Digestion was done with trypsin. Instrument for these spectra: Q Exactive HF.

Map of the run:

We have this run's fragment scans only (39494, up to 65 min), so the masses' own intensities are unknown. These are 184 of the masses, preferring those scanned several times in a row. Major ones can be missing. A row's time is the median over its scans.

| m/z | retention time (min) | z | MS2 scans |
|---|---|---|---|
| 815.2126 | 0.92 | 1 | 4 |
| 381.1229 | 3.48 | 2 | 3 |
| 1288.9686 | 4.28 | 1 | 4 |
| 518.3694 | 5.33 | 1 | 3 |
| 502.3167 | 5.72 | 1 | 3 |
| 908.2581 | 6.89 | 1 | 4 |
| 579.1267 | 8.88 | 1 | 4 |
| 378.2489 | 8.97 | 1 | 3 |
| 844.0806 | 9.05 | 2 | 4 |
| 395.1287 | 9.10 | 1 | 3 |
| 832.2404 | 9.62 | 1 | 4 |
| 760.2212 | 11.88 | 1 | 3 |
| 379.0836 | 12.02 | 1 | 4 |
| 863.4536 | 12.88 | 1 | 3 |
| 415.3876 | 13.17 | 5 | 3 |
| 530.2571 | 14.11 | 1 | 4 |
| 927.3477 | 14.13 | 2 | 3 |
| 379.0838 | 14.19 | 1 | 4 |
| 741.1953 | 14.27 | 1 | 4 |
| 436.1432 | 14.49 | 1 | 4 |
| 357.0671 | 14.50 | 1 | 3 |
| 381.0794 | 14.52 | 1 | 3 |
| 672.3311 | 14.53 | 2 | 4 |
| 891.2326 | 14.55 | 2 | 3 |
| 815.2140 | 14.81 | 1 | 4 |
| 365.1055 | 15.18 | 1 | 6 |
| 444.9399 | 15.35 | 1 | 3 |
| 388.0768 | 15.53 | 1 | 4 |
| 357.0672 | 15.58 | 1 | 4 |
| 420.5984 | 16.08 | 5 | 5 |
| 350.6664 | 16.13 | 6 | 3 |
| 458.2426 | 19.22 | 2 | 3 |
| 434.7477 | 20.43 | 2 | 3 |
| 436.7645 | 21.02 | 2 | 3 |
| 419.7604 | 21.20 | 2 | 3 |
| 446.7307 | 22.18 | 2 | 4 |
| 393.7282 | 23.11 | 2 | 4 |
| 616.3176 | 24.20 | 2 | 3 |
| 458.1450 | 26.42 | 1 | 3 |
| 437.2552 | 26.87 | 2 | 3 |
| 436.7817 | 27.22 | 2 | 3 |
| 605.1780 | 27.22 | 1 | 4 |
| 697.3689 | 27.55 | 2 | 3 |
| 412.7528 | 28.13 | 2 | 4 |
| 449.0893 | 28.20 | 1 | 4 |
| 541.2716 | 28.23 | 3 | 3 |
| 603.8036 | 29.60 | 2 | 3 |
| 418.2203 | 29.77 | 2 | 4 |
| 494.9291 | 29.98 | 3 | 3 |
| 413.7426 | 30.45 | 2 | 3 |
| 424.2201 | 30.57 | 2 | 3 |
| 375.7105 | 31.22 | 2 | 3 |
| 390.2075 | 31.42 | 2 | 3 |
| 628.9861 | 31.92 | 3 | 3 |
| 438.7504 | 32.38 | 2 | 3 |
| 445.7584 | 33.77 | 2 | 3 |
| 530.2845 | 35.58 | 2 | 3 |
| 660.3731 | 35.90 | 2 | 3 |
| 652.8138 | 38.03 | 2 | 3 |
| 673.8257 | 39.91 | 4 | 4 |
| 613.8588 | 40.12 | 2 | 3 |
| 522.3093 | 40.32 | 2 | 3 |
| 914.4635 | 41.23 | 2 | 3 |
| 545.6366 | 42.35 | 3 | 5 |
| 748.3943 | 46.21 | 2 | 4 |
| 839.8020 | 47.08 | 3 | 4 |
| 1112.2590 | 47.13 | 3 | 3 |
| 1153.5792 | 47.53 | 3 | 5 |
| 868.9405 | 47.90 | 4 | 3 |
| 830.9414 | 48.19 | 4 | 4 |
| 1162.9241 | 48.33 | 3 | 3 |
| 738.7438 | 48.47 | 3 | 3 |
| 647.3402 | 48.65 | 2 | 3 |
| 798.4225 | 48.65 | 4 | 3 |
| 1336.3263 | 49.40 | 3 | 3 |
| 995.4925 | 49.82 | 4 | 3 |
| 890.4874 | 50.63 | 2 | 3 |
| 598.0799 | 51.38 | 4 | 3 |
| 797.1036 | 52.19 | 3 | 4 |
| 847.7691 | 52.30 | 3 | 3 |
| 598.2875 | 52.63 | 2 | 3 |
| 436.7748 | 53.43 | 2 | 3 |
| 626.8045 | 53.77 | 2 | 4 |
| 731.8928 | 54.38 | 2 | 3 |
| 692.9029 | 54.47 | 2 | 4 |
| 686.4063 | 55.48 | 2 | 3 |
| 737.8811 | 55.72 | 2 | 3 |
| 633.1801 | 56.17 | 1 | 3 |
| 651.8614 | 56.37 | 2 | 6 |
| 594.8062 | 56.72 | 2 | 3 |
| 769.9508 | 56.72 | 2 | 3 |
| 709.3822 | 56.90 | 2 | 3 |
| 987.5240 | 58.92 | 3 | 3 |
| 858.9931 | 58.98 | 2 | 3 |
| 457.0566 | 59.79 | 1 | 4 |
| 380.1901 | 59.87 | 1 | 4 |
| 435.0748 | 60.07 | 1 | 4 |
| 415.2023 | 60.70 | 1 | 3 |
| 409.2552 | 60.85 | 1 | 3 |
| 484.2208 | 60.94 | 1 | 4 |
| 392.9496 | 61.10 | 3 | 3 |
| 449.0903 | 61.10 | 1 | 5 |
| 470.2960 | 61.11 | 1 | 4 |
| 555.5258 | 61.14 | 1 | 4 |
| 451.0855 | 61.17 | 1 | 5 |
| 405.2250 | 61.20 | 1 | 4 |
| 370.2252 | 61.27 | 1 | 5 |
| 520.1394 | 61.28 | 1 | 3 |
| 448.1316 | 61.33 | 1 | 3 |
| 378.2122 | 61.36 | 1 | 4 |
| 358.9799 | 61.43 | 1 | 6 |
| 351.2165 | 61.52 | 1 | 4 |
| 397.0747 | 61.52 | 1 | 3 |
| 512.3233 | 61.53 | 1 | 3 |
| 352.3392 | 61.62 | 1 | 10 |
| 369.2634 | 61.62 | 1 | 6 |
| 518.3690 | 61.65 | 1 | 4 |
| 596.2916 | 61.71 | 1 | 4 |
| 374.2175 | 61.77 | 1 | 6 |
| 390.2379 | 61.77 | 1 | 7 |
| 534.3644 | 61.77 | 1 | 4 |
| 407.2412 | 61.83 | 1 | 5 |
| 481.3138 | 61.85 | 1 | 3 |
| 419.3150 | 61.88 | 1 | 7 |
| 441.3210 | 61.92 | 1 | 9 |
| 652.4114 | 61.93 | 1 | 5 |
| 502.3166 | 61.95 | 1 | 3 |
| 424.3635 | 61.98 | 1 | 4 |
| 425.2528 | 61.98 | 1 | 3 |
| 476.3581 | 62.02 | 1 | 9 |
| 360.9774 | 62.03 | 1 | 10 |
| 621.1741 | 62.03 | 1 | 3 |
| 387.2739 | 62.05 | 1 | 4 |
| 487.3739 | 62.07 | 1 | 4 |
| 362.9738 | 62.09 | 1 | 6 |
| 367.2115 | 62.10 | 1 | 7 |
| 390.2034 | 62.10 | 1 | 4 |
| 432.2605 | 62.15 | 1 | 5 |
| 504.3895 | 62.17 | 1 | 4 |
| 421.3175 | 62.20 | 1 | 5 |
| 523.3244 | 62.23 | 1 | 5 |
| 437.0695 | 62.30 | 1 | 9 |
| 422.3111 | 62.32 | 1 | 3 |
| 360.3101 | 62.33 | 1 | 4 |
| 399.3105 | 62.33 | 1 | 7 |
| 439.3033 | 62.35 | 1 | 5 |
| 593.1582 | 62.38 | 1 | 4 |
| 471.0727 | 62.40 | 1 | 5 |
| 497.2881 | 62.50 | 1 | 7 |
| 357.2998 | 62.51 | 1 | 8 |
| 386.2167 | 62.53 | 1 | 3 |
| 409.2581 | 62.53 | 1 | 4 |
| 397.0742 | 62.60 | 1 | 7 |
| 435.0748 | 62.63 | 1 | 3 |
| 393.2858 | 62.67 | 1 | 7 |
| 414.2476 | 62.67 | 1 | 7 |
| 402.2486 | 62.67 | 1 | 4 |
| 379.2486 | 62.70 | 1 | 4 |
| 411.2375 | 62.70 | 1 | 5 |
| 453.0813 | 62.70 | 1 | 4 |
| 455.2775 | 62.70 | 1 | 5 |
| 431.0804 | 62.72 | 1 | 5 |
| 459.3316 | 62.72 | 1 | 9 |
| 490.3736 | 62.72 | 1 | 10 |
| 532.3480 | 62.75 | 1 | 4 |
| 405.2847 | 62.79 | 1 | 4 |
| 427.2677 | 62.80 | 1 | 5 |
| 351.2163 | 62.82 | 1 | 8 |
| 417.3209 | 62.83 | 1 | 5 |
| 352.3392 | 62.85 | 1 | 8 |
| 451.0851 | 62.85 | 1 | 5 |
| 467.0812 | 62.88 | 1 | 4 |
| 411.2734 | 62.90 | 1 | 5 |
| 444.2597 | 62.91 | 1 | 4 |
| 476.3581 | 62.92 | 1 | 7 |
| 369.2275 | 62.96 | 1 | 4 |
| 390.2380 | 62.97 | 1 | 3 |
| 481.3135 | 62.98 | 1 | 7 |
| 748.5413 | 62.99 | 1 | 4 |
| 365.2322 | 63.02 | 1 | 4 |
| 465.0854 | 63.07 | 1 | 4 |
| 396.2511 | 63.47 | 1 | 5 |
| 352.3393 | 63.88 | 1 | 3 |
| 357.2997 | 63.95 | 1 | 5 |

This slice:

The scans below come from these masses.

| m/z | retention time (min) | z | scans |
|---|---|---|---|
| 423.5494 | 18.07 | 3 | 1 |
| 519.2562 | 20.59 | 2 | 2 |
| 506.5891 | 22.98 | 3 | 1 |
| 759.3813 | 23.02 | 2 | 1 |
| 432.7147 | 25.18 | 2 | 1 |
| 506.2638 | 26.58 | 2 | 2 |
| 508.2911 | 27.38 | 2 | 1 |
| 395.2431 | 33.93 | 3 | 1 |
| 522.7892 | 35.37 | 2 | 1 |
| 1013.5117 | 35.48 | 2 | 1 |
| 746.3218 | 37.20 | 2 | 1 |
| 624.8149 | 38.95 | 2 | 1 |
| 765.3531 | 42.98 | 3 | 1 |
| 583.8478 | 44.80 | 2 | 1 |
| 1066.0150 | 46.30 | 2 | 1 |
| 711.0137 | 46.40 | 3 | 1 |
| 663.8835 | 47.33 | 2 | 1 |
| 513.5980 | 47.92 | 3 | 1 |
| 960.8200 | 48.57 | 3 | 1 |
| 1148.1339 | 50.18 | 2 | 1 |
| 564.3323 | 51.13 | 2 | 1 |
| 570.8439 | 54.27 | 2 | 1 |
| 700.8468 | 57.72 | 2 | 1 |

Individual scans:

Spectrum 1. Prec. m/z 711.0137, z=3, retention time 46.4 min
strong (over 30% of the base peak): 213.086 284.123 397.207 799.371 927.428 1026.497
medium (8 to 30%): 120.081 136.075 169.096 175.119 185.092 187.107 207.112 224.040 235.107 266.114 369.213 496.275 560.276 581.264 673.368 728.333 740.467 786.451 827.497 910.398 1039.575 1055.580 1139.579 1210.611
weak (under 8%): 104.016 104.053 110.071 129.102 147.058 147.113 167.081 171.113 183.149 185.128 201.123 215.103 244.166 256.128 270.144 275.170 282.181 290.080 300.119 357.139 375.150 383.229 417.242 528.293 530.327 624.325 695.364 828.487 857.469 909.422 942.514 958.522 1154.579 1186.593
Candidates: {"DVTTGDTLC[+71.0371]DPDSPIILER": "probable, 90%"}
Fragment matches: 1039.575 [y9] | 187.107 [a2] | 175.119 [y1] | 827.497 [y7] | 740.467 [y6] | 530.327 [y4] | 215.103 [b2] | 942.514 [y8] | 417.242 [y3]
Looks chimeric with: DPALVQAFYNER (2+, m/z 711.85): 213.086 [b2] | 284.123 [b3] | 397.207 [b4] | 496.275 [b5] | 581.264 [y4] | 728.333 [y5] | 799.371 [y6] | 927.428 [y7] | 1026.497 [y8] | 1139.579 [y9] | 1210.611 [y10]

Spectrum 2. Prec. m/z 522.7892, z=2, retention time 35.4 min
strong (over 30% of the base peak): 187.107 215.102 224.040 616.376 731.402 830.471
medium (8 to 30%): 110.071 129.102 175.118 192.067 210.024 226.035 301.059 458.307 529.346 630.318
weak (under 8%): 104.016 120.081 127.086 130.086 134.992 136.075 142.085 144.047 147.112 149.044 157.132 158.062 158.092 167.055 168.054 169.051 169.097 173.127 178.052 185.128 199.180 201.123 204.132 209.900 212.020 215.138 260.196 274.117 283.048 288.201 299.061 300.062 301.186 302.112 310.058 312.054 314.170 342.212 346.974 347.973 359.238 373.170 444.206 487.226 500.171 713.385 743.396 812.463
Candidates: {"DVVDSAVALR": "confident, 99%"}
Fragment matches: 187.107 [a2] | 731.402 [y7] | 215.102 [b2] | 830.471 [y8] | 616.376 [y6] | 175.118 [y1] | 458.307 [y4] | 529.346 [y5] | 359.238 [y3] | 158.092 [y1-NH3] | 713.385 [y7-H2O] | 373.170 [internal VDSA] | 288.201 [y2] | 185.128 [internal AL] | 342.212 [y3-NH3] | 812.463 [y8-H2O] | 314.170 [b3] | 157.132 [internal AL-CO]

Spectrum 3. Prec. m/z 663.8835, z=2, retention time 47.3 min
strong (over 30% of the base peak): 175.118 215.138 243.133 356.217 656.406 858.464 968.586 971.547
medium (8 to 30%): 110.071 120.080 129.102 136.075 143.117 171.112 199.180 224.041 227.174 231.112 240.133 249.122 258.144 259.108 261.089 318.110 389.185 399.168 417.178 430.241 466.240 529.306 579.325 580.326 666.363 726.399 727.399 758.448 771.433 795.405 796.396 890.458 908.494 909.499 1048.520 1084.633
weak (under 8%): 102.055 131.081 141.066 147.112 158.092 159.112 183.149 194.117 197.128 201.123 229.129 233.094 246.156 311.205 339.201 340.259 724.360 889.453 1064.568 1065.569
Candidates: {"LELLSDPVTLAR": "confident, 99%"}
Fragment matches: 656.406 [y6] | 243.133 [b2] | 858.464 [y8] | 215.138 [a2] | 175.118 [y1] | 971.547 [y9] | 356.217 [b3] | 1084.633 [y10] | 771.433 [y7] | 246.156 [y2] | 229.129 [y2-NH3] | 102.055 [E immonium] | 158.092 [y1-NH3]

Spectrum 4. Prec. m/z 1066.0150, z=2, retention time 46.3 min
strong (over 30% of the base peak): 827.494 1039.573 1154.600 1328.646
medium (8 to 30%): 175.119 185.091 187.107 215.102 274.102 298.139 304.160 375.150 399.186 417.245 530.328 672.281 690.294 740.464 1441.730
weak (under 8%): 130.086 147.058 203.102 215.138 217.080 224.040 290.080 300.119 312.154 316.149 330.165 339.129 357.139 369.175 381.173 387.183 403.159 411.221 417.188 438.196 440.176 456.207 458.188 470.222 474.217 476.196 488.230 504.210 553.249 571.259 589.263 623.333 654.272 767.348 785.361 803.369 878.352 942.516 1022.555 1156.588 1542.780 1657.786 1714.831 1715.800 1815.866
The same neutral mass as scan 1, at another charge and at about the same time. The peaks in common include that scan's b2, y1, y3, y4, y6, y7, y8 and y9.
Candidates: {"DVTTGDTLC[+71.0371]DPDSPIILER": "probable, 90%"}
Fragment matches: 1039.573 [y9] | 1328.646 [y11] | 827.494 [y7] | 1154.600 [y10] | 417.245 [y3] | 375.150 [internal TTGD] | 740.464 [y6] | 187.107 [a2] | 215.102 [b2] | 175.119 [y1] | 1441.730 [y12] | 530.328 [y4] | 399.186 [b4-H2O] | 274.102 [internal TGD] | 304.160 [y2] | 298.139 [b3-H2O] | 185.091 [internal SP] | 672.281 [b7-H2O] | 690.294 [b7] | 1542.780 [y13] | 316.149 [b3] | 1714.831 [y15] | 785.361 [b8-H2O] | 203.102 [internal TT] | 456.207 [b5-H2O] | 312.154 [internal DTL-H2O] | 290.080 [internal C[+71.0371]D] | 803.369 [b8] | 942.516 [y8] | 215.138 [internal TL] | 474.217 [b5] | 387.183 [internal GDTL] | 300.119 [internal PDS] | 217.080 [internal DT] | 1657.786 [y14] | 1022.555 [y9-NH3] | 623.333 [internal PDSPII] | 330.165 [internal DTL] | 1815.866 [y16] | 504.210 [internal DTLC[+71.0371]]

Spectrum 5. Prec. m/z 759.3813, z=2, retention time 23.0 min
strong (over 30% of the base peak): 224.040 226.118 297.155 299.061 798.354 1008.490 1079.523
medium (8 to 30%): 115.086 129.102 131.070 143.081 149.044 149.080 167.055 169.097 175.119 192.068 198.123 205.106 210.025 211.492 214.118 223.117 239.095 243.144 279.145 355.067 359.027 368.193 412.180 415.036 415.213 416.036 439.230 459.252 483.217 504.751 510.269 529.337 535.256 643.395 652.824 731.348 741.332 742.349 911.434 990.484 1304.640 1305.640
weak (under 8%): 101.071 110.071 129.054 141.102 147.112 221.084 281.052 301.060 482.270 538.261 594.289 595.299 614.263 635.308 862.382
Candidates: {"AAAPQAPLGPNDHMK": "confident, 99%"}
Fragment matches: 1008.490 [y9] | 297.155 [internal APQ] | 798.354 [y7] | 1079.523 [y10] | 652.824 [y12²⁺] | 115.086 [a2] | 143.081 [b2] | 368.193 [internal AAPQ] | 741.332 [y6] | 129.102 [y1-H2O] | 415.213 [y3] | 504.751 [y9²⁺] | 510.269 [b6] | 990.484 [y9-H2O] | 911.434 [y8] | 1305.640 [y12 M+1] | 214.118 [b3] | 439.230 [b5] | 1304.640 [y12] | 110.071 [H immonium] | 594.289 [internal PLGPND] | 101.071 [Q immonium] | 482.270 [a6] | 147.112 [y1] | 595.299 [y11-H2O²⁺]

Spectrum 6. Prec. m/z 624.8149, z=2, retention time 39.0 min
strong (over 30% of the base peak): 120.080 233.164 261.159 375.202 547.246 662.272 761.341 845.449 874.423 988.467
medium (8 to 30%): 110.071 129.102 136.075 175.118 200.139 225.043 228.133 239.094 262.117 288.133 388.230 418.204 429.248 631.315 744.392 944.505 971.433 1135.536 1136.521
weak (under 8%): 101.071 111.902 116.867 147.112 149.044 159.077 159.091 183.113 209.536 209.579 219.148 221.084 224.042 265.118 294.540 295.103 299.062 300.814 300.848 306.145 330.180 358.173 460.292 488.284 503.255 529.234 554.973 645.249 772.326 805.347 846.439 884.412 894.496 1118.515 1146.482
Candidates: {"IFNLVDENER": "confident, 99%"}
Fragment matches: 120.080 [F immonium] | 988.467 [y8] | 761.341 [y6] | 233.164 [a2] | 662.272 [y5] | 375.202 [b3] | 874.423 [y7] | 261.159 [b2] | 547.246 [y4] | 262.117 [internal FN] | 175.118 [y1] | 1135.536 [y9] | 200.139 [internal NL-CO] | 418.204 [y3] | 971.433 [y8-NH3] | 228.133 [internal NL] | 1118.515 [y9-NH3] | 645.249 [y5-NH3] | 488.284 [b4] | 460.292 [a4] | 358.173 [b3-NH3] | 529.234 [y4-H2O]
Looks chimeric with: ASFVTLQDVGGR (2+, m/z 625.33): 159.077 [b2] | 306.145 [b3] | 388.230 [y4] | 503.255 [y5] | 631.315 [y6] | 744.392 [y7] | 845.449 [y8]

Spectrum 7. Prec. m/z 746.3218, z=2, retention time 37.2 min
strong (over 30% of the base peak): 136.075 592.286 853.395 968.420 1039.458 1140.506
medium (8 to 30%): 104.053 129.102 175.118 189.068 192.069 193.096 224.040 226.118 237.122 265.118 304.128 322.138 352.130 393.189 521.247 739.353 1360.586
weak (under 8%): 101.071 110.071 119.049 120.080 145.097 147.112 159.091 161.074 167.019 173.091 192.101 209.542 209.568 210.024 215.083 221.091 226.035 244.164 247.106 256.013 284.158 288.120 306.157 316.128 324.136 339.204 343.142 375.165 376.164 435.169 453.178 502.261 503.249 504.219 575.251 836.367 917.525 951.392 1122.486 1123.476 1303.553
Candidates: {"MGYTADNFAQSMR": "confident, 99%"}
Fragment matches: 136.075 [Y immonium] | 1039.458 [y9] | 968.420 [y8] | 1140.506 [y10] | 853.395 [y7] | 592.286 [y5] | 175.118 [y1] | 739.353 [y6] | 393.189 [y3] | 189.068 [b2] | 521.247 [y4] | 352.130 [b3] | 104.053 [M immonium] | 304.128 [internal GYT-H2O] | 1360.586 [y12] | 322.138 [internal GYT] | 237.122 [internal YT-CO] | 265.118 [internal YT] | 193.096 [internal GY-CO] | 435.169 [b4-H2O] | 247.106 [internal YT-H2O] | 120.080 [F immonium] | 221.091 [internal GY] | 145.097 [internal TA-CO] | 173.091 [internal TA] | 101.071 [Q immonium] | 951.392 [y8-NH3] | 504.219 [y4-NH3] | 453.178 [b4] | 306.157 [y2] | 376.164 [y3-NH3] | 324.136 [a3] | 836.367 [y7-NH3] | 1123.476 [y10-NH3] | 161.074 [a2] | 1122.486 [y10-H2O]

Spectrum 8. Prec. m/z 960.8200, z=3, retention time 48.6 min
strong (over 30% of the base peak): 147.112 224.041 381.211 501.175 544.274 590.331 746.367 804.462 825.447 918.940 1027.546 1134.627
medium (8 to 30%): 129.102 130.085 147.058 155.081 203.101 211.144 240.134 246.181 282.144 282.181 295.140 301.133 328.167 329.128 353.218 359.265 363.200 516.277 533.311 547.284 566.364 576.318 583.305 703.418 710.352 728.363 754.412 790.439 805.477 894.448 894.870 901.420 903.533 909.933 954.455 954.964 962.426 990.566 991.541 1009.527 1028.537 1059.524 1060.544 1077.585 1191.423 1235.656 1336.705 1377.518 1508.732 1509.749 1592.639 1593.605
Candidates: {"TTAPSVYPLAPVC[+71.0371]GDTTGSSVTLGC[+71.0371]LVK at M+1": "probable, 90%"}
Fragment matches: 544.274 [internal PSVYP] | 804.462 [y7] | 590.331 [y5] | 1134.627 [y11] | 746.367 [y15-NH3²⁺] | 147.112 [y1] | 130.085 [y1-NH3] | 1235.656 [y12] | 903.533 [y8] | 990.566 [y9] | 533.311 [y4] | 703.418 [y6] | 1336.705 [y13] | 1077.585 [y10] | 516.277 [y4-NH3] | 282.181 [internal PLA] | 246.181 [y2] | 129.102 [y1-H2O] | 359.265 [y3] | 1508.732 [y15] | 203.101 [b2]

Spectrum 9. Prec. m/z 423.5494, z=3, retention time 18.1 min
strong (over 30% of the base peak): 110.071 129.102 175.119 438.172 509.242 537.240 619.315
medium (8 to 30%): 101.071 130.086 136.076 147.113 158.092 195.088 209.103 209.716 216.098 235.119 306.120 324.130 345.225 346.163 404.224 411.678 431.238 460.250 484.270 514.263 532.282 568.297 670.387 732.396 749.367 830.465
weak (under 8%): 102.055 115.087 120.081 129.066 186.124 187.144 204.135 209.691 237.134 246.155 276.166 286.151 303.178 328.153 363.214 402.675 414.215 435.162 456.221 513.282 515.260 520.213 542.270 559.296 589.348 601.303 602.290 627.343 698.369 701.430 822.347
Candidates: {"HADNVISQQTR": "confident, 99%"}
Fragment matches: 619.315 [y5] | 110.071 [H immonium] | 537.240 [b5] | 175.119 [y1] | 438.172 [b4] | 509.242 [a5] | 209.103 [b2] | 306.120 [b3-H2O] | 101.071 [Q immonium] | 732.396 [y6] | 532.282 [y4] | 324.130 [b3] | 158.092 [y1-NH3] | 404.224 [y3] | 216.098 [internal SQ] | 520.213 [b5-NH3] | 515.260 [y4-NH3] | 601.303 [y5-H2O] | 276.166 [y2] | 602.290 [y5-NH3]

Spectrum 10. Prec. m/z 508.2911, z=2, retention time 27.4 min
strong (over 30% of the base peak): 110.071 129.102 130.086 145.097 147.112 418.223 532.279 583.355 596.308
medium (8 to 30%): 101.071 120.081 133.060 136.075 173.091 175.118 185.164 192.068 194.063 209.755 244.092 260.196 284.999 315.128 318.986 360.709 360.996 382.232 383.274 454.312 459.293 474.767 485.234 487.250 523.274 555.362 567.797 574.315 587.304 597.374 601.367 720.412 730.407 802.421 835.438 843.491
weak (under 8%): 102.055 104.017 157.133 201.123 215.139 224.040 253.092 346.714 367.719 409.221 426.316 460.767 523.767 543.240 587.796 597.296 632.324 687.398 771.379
Candidates: {"TAIENQLVK": "confident, 98%"}
Fragment matches: 147.112 [y1] | 130.086 [y1-NH3] | 145.097 [a2] | 129.102 [y1-H2O] | 730.407 [y6] | 173.091 [b2] | 843.491 [y7] | 601.367 [y5] | 101.071 [Q immonium] | 102.055 [E immonium]
Looks chimeric with: RLIAEHDLDAGAIK (3+, m/z 507.95): 260.196 [y2] | 383.274 [b3] | 454.312 [b4] | 459.293 [y5] | 574.315 [y6] | 583.355 [b5] | 687.398 [y7] | 720.412 [b6] | 835.438 [b7]

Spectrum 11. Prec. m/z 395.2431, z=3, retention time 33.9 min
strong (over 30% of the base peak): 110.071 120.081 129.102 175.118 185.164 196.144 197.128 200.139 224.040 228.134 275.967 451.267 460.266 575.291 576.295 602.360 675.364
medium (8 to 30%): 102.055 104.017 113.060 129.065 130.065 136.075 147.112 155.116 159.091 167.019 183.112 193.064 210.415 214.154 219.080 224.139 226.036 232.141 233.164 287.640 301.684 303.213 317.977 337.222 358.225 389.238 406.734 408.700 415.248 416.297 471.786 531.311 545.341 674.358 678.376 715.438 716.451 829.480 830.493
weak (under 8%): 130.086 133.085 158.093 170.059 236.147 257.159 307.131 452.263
Candidates: {"QIINIGELKR": "confident, 99%"}
Fragment matches: 602.360 [y5] | 175.118 [y1] | 451.267 [b4-H2O] | 200.139 [y3-NH3²⁺] | 715.438 [y6] | 416.297 [y3] | 214.154 [a2] | 415.248 [y7²⁺] | 545.341 [y4] | 224.139 [b2-H2O] | 389.238 [precursor-H2O³⁺] | 301.684 [y5²⁺] | 829.480 [y7] | 303.213 [y2] | 406.734 [y7-NH3²⁺] | 337.222 [b3-H2O] | 102.055 [E immonium] | 358.225 [y6²⁺] | 471.786 [y8²⁺] | 158.093 [y1-NH3]

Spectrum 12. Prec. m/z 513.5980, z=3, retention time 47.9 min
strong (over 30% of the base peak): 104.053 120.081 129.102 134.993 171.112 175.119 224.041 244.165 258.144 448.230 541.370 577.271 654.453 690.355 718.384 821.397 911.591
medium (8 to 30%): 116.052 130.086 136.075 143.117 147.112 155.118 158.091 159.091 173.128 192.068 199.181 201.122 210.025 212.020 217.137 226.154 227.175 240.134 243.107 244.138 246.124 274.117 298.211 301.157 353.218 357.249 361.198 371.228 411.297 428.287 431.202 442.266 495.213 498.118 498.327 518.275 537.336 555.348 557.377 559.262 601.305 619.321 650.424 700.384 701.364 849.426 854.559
Candidates: {"KNQFTVMLESWR": "confident, 99%"}
Fragment matches: 577.271 [y4] | 690.355 [y5] | 448.230 [y3] | 821.397 [y6] | 175.119 [y1] | 104.053 [M immonium] | 120.081 [F immonium] | 718.384 [b6] | 601.305 [b5-H2O] | 173.128 [internal TV-CO] | 301.157 [b5-H2O²⁺] | 559.262 [y4-H2O] | 619.321 [b5] | 159.091 [W immonium] | 201.122 [internal TV] | 158.091 [y1-NH3] | 701.364 [b6-NH3] | 243.107 [internal NQ] | 849.426 [b7] | 361.198 [y2] | 246.124 [internal SW-CO] | 518.275 [b4] | 274.117 [internal SW] | 431.202 [y3-NH3]

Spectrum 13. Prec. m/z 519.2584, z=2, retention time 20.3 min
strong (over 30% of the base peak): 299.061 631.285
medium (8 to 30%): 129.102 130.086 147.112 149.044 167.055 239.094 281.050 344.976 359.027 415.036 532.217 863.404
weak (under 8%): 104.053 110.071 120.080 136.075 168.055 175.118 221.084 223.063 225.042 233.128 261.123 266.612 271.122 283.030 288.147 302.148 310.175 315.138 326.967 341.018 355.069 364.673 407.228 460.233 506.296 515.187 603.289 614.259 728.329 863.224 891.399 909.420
Candidates: {"MREDVPYK": "confident, 99%"}
Fragment matches: 631.285 [b5] | 532.217 [b4] | 129.102 [y1-H2O] | 147.112 [y1] | 130.086 [y1-NH3] | 863.404 [a7] | 407.228 [y3] | 891.399 [b7] | 310.175 [y2] | 506.296 [y4] | 271.122 [b2-NH3] | 364.673 [b6²⁺] | 136.075 [Y immonium] | 603.289 [a5] | 104.053 [M immonium] | 515.187 [b4-NH3] | 288.147 [b2] | 266.612 [b4²⁺] | 614.259 [b5-NH3]

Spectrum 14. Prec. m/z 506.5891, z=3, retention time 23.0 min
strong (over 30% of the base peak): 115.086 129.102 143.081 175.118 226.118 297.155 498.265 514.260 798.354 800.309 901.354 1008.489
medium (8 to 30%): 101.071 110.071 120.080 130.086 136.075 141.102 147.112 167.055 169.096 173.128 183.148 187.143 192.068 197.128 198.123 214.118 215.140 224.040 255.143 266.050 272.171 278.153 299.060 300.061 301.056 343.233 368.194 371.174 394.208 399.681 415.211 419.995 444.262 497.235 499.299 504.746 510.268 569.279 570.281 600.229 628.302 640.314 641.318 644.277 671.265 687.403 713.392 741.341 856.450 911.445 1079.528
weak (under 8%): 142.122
The same neutral mass as scan 5, at another charge and at about the same time. Shared peaks include scan 5's y1, y3, y6, y7, y8, y9, y9²⁺ and y10.
Candidates: {"AAAPQAPLGPNDHMK": "confident, 99%"}
Fragment matches: 143.081 [b2] | 115.086 [a2] | 297.155 [internal APQ] | 798.354 [y7] | 1008.489 [y9] | 129.102 [y1-H2O] | 110.071 [H immonium] | 147.112 [y1] | 741.341 [y6] | 371.174 [y6²⁺] | 130.086 [y1-NH3] | 101.071 [Q immonium] | 415.211 [y3] | 399.681 [y7²⁺] | 504.746 [y9²⁺] | 214.118 [b3] | 1079.528 [y10] | 394.208 [internal PQAP] | 278.153 [y2] | 368.194 [internal AAPQ] | 644.277 [y5] | 911.445 [y8] | 510.268 [b6]
Looks chimeric with: RLEDNLPR (2+, m/z 506.78): 175.118 [y1] | 272.171 [y2] | 499.299 [y4] | 514.260 [b4] | 628.302 [b5] | 856.450 [y7]

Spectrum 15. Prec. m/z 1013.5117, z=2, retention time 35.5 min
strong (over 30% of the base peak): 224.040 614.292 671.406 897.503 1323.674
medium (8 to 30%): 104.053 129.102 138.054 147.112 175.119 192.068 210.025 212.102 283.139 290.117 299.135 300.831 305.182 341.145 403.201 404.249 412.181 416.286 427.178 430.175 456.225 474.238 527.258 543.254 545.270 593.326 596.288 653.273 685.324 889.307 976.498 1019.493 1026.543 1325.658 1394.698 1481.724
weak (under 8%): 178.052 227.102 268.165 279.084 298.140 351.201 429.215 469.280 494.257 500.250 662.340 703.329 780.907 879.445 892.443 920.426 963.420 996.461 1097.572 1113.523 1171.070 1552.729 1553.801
Candidates: {"TGMLAASAPEAEPEPAVVSAK": "confident, 99%"}
Fragment matches: 1323.674 [y13] | 897.503 [y9] | 671.406 [y7] | 614.292 [b7-H2O] | 290.117 [b3] | 1481.724 [y15] | 129.102 [y1-H2O] | 1394.698 [y14] | 474.238 [b5] | 527.258 [b6-H2O] | 427.178 [internal PEAE] | 593.326 [internal PEPAVV] | 104.053 [M immonium] | 147.112 [y1] | 685.324 [b8-H2O] | 404.249 [y4] | 653.273 [internal PEAEPE] | 1026.543 [y10] | 545.270 [b6] | 305.182 [y3] | 456.225 [b5-H2O] | 403.201 [b4] | 494.257 [internal PEPAV] | 268.165 [internal PAV] | 1097.572 [y11] | 662.340 [y13²⁺] | 227.102 [internal PE] | 298.140 [internal APE]

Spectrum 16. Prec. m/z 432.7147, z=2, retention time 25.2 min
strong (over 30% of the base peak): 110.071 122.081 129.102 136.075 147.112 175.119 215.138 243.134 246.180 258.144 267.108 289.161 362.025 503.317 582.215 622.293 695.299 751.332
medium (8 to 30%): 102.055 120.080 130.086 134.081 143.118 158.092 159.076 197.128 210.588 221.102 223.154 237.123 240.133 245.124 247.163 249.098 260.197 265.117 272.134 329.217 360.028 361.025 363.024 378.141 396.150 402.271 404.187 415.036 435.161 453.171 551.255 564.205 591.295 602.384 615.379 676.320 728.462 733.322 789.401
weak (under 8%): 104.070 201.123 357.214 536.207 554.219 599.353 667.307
Candidates: {"LEAFDNR": "confident, 99%"}
Fragment matches: 622.293 [y5] | 215.138 [a2] | 289.161 [y2] | 175.119 [y1] | 243.134 [b2] | 751.332 [y6] | 551.255 [y4] | 102.055 [E immonium] | 120.080 [F immonium] | 404.187 [y3] | 272.134 [y2-NH3] | 733.322 [y6-H2O] | 158.092 [y1-NH3]

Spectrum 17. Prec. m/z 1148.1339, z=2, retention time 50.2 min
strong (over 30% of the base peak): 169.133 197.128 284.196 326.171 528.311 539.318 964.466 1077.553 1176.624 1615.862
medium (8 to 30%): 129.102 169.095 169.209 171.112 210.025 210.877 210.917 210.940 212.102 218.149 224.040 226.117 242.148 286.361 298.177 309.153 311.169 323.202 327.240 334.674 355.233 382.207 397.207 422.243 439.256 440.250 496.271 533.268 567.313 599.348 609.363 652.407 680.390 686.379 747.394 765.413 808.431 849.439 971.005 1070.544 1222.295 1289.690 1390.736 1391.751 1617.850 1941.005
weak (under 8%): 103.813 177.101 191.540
Candidates: {"LGIAPVEPQTIVIDYSAPNVAK": "confident, 99%"}
Fragment matches: 1615.862 [y15] | 326.171 [internal PVE] | 528.311 [y5] | 284.196 [b3] | 197.128 [internal PV] | 1077.553 [y10] | 1176.624 [y11] | 169.133 [internal PV-CO] | 964.466 [y9] | 539.318 [internal PQTIV] | 849.439 [y8] | 599.348 [y6] | 686.379 [y7] | 440.250 [internal PQTI] | 808.431 [y15²⁺] | 226.117 [internal PQ] | 355.233 [b4] | 327.240 [a4] | 680.390 [b7] | 1289.690 [y12] | 242.148 [internal GIA] | 1941.005 [y18] | 1391.751 [y13 M+1] | 382.207 [internal APNV] | 212.102 [internal PN] | 1390.736 [y13] | 397.207 [internal APVE] | 971.005 [y18²⁺] | 311.169 [internal PNV] | 218.149 [y2] | 129.102 [y1-H2O] | 169.095 [internal AP] | 171.112 [b2]

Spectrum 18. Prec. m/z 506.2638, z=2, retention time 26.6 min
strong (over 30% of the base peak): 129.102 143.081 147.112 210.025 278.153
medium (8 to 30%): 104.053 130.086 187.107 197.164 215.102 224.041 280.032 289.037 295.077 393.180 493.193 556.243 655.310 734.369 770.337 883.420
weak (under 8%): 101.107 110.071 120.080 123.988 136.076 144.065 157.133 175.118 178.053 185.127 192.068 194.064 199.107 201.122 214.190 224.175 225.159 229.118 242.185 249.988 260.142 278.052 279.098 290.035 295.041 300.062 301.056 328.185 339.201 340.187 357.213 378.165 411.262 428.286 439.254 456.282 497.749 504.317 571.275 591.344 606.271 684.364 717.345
Candidates: {"KIDVYDMK": "confident, 99%"}
Fragment matches: 129.102 [y1-H2O] | 278.153 [y2] | 147.112 [y1] | 770.337 [y6] | 130.086 [y1-NH3] | 883.420 [y7] | 556.243 [y4] | 493.193 [internal DVYD] | 393.180 [y3] | 734.369 [b6] | 104.053 [M immonium] | 655.310 [y5] | 378.165 [internal DVY] | 136.076 [Y immonium] | 328.185 [internal IDV] | 260.142 [y2-H2O] | 357.213 [b3] | 101.107 [a1] | 340.187 [b3-NH3] | 717.345 [b6-NH3] | 214.190 [a2] | 428.286 [a4] | 224.175 [b2-H2O] | 497.749 [precursor-NH3²⁺] | 242.185 [b2] | 339.201 [b3-H2O] | 456.282 [b4] | 225.159 [b2-NH3] | 439.254 [b4-NH3]

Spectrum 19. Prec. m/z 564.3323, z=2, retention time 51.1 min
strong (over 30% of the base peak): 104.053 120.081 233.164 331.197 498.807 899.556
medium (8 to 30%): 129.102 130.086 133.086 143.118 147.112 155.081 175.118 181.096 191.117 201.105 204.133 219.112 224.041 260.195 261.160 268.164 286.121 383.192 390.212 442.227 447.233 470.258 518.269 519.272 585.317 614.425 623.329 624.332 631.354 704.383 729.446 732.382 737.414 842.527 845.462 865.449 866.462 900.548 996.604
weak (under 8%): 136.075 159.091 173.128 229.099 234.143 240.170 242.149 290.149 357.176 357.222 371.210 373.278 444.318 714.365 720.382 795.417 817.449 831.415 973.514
Candidates: {"MPGIDGLALLK": "probable, 90%"}
Fragment matches: 498.807 [y10²⁺] | 899.556 [y9] | 104.053 [M immonium] | 729.446 [y7] | 996.604 [y10] | 129.102 [y1-H2O] | 147.112 [y1] | 130.086 [y1-NH3] | 614.425 [y6] | 383.192 [internal PGID] | 260.195 [y2] | 268.164 [internal PGI] | 286.121 [b3] | 201.105 [a2] | 842.527 [y8] | 242.149 [internal GLA] | 444.318 [y4] | 357.176 [internal DGLA] | 373.278 [y3] | 229.099 [b2]
Looks chimeric with: LFAYLAGWGK (2+, m/z 563.31): 204.133 [y2] | 261.160 [b2] | 390.212 [y3] | 447.233 [y4] | 518.269 [y5] | 631.354 [y6] | 865.449 [y8]

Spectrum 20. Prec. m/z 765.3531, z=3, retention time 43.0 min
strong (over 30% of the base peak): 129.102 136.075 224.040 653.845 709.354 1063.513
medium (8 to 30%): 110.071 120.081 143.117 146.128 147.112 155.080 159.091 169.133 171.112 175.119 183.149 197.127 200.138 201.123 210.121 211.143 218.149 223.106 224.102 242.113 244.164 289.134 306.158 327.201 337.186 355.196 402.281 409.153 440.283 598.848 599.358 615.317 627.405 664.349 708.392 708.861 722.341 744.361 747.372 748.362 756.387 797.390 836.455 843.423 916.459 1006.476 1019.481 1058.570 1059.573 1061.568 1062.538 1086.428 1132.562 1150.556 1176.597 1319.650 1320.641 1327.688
Candidates: {"WFMQEQHMDPQQSVALYR": "likely, 70%"}
Fragment matches: 136.075 [Y immonium] | 175.119 [y1] | 1061.568 [y9] | 120.081 [F immonium] | 110.071 [H immonium] | 159.091 [W immonium] | 1176.597 [y10] | 306.158 [a2] | 836.455 [y7] | 708.392 [y6]
Looks chimeric with: LPGSIGYVEYAYAK (2+, m/z 765.89): 147.112 [y1] | 211.143 [b2] | 218.149 [y2] | 355.196 [b4] | 843.423 [y7] | 1006.476 [y8] | 1320.641 [y12]

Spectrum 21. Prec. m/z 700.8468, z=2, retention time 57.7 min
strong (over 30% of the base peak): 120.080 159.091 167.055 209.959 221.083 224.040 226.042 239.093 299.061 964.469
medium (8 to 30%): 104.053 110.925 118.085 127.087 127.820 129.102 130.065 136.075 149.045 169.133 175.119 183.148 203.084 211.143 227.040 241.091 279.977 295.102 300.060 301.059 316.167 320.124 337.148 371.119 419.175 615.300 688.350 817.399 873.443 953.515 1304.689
Candidates: unknown

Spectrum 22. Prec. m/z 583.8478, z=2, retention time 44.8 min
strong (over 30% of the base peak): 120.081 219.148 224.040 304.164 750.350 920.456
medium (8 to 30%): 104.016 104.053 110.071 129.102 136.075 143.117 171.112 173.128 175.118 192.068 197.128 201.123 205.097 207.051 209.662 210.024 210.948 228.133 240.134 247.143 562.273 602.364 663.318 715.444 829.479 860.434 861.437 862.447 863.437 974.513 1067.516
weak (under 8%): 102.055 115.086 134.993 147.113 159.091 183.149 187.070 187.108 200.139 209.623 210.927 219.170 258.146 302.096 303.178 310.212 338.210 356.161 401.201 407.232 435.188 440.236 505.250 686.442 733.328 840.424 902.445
Against scan 11, the neutral mass is about 17.03 Da lighter. Recurring here: that scan's y1, y5, y6 and y7.
Candidates: {"(-17.03)-QIINIGELKR": "probable, 90%"}
Fragment matches: 602.364 [y5] | 175.118 [y1] | 829.479 [y7] | 197.128 [a2] | 715.444 [y6] | 338.210 [b3] | 310.212 [a3] | 102.055 [E immonium]

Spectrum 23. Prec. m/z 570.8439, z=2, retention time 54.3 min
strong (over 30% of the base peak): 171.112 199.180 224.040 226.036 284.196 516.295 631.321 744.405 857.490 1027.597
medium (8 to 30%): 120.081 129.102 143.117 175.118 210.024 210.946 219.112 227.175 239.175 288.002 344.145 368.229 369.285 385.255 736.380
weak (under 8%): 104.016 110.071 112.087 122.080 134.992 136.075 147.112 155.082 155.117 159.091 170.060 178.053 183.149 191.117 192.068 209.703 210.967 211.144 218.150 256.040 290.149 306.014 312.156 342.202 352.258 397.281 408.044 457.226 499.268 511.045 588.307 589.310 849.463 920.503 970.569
Candidates: {"IGLLLDMPLR": "confident, 99%"}
Fragment matches: 516.295 [y4] | 744.405 [y6] | 631.321 [y5] | 284.196 [b3] | 857.490 [y7] | 1027.597 [y9] | 171.112 [b2] | 199.180 [internal LL-CO] | 175.118 [y1] | 385.255 [y3] | 368.229 [y3-NH3] | 227.175 [internal LL] | 369.285 [a4] | 143.117 [a2] | 397.281 [b4] | 970.569 [y8] | 499.268 [y4-NH3] | 342.202 [internal LLD] | 183.149 [internal PL-CO] | 211.144 [internal PL] | 112.087 [R-NH3 immonium]

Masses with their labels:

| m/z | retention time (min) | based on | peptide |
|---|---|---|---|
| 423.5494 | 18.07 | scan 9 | HADNVISQQTR |
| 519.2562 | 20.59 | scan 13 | MREDVPYK |
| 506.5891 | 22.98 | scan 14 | AAAPQAPLGPNDHMK |
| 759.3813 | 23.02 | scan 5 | AAAPQAPLGPNDHMK |
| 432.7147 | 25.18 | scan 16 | LEAFDNR |
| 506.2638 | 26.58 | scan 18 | KIDVYDMK |
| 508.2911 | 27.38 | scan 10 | TAIENQLVK |
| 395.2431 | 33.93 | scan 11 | QIINIGELKR |
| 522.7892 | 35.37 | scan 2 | DVVDSAVALR |
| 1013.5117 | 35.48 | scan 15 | TGMLAASAPEAEPEPAVVSAK |
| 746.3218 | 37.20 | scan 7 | MGYTADNFAQSMR |
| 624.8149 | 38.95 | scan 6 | IFNLVDENER |
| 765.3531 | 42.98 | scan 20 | WFMQEQHMDPQQSVALYR (uncertain) |
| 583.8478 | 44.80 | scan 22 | (-17.03)-QIINIGELKR |
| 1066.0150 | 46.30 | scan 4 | DVTTGDTLC[+71.0371]DPDSPIILER |
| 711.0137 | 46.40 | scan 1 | DVTTGDTLC[+71.0371]DPDSPIILER |
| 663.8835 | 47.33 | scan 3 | LELLSDPVTLAR |
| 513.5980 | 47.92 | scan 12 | KNQFTVMLESWR |
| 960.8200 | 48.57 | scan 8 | TTAPSVYPLAPVC[+71.0371]GDTTGSSVTLGC[+71.0371]LVK at M+1 |
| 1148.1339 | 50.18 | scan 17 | LGIAPVEPQTIVIDYSAPNVAK |
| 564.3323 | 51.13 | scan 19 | MPGIDGLALLK |
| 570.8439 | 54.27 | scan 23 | IGLLLDMPLR |
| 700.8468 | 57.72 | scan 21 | no label |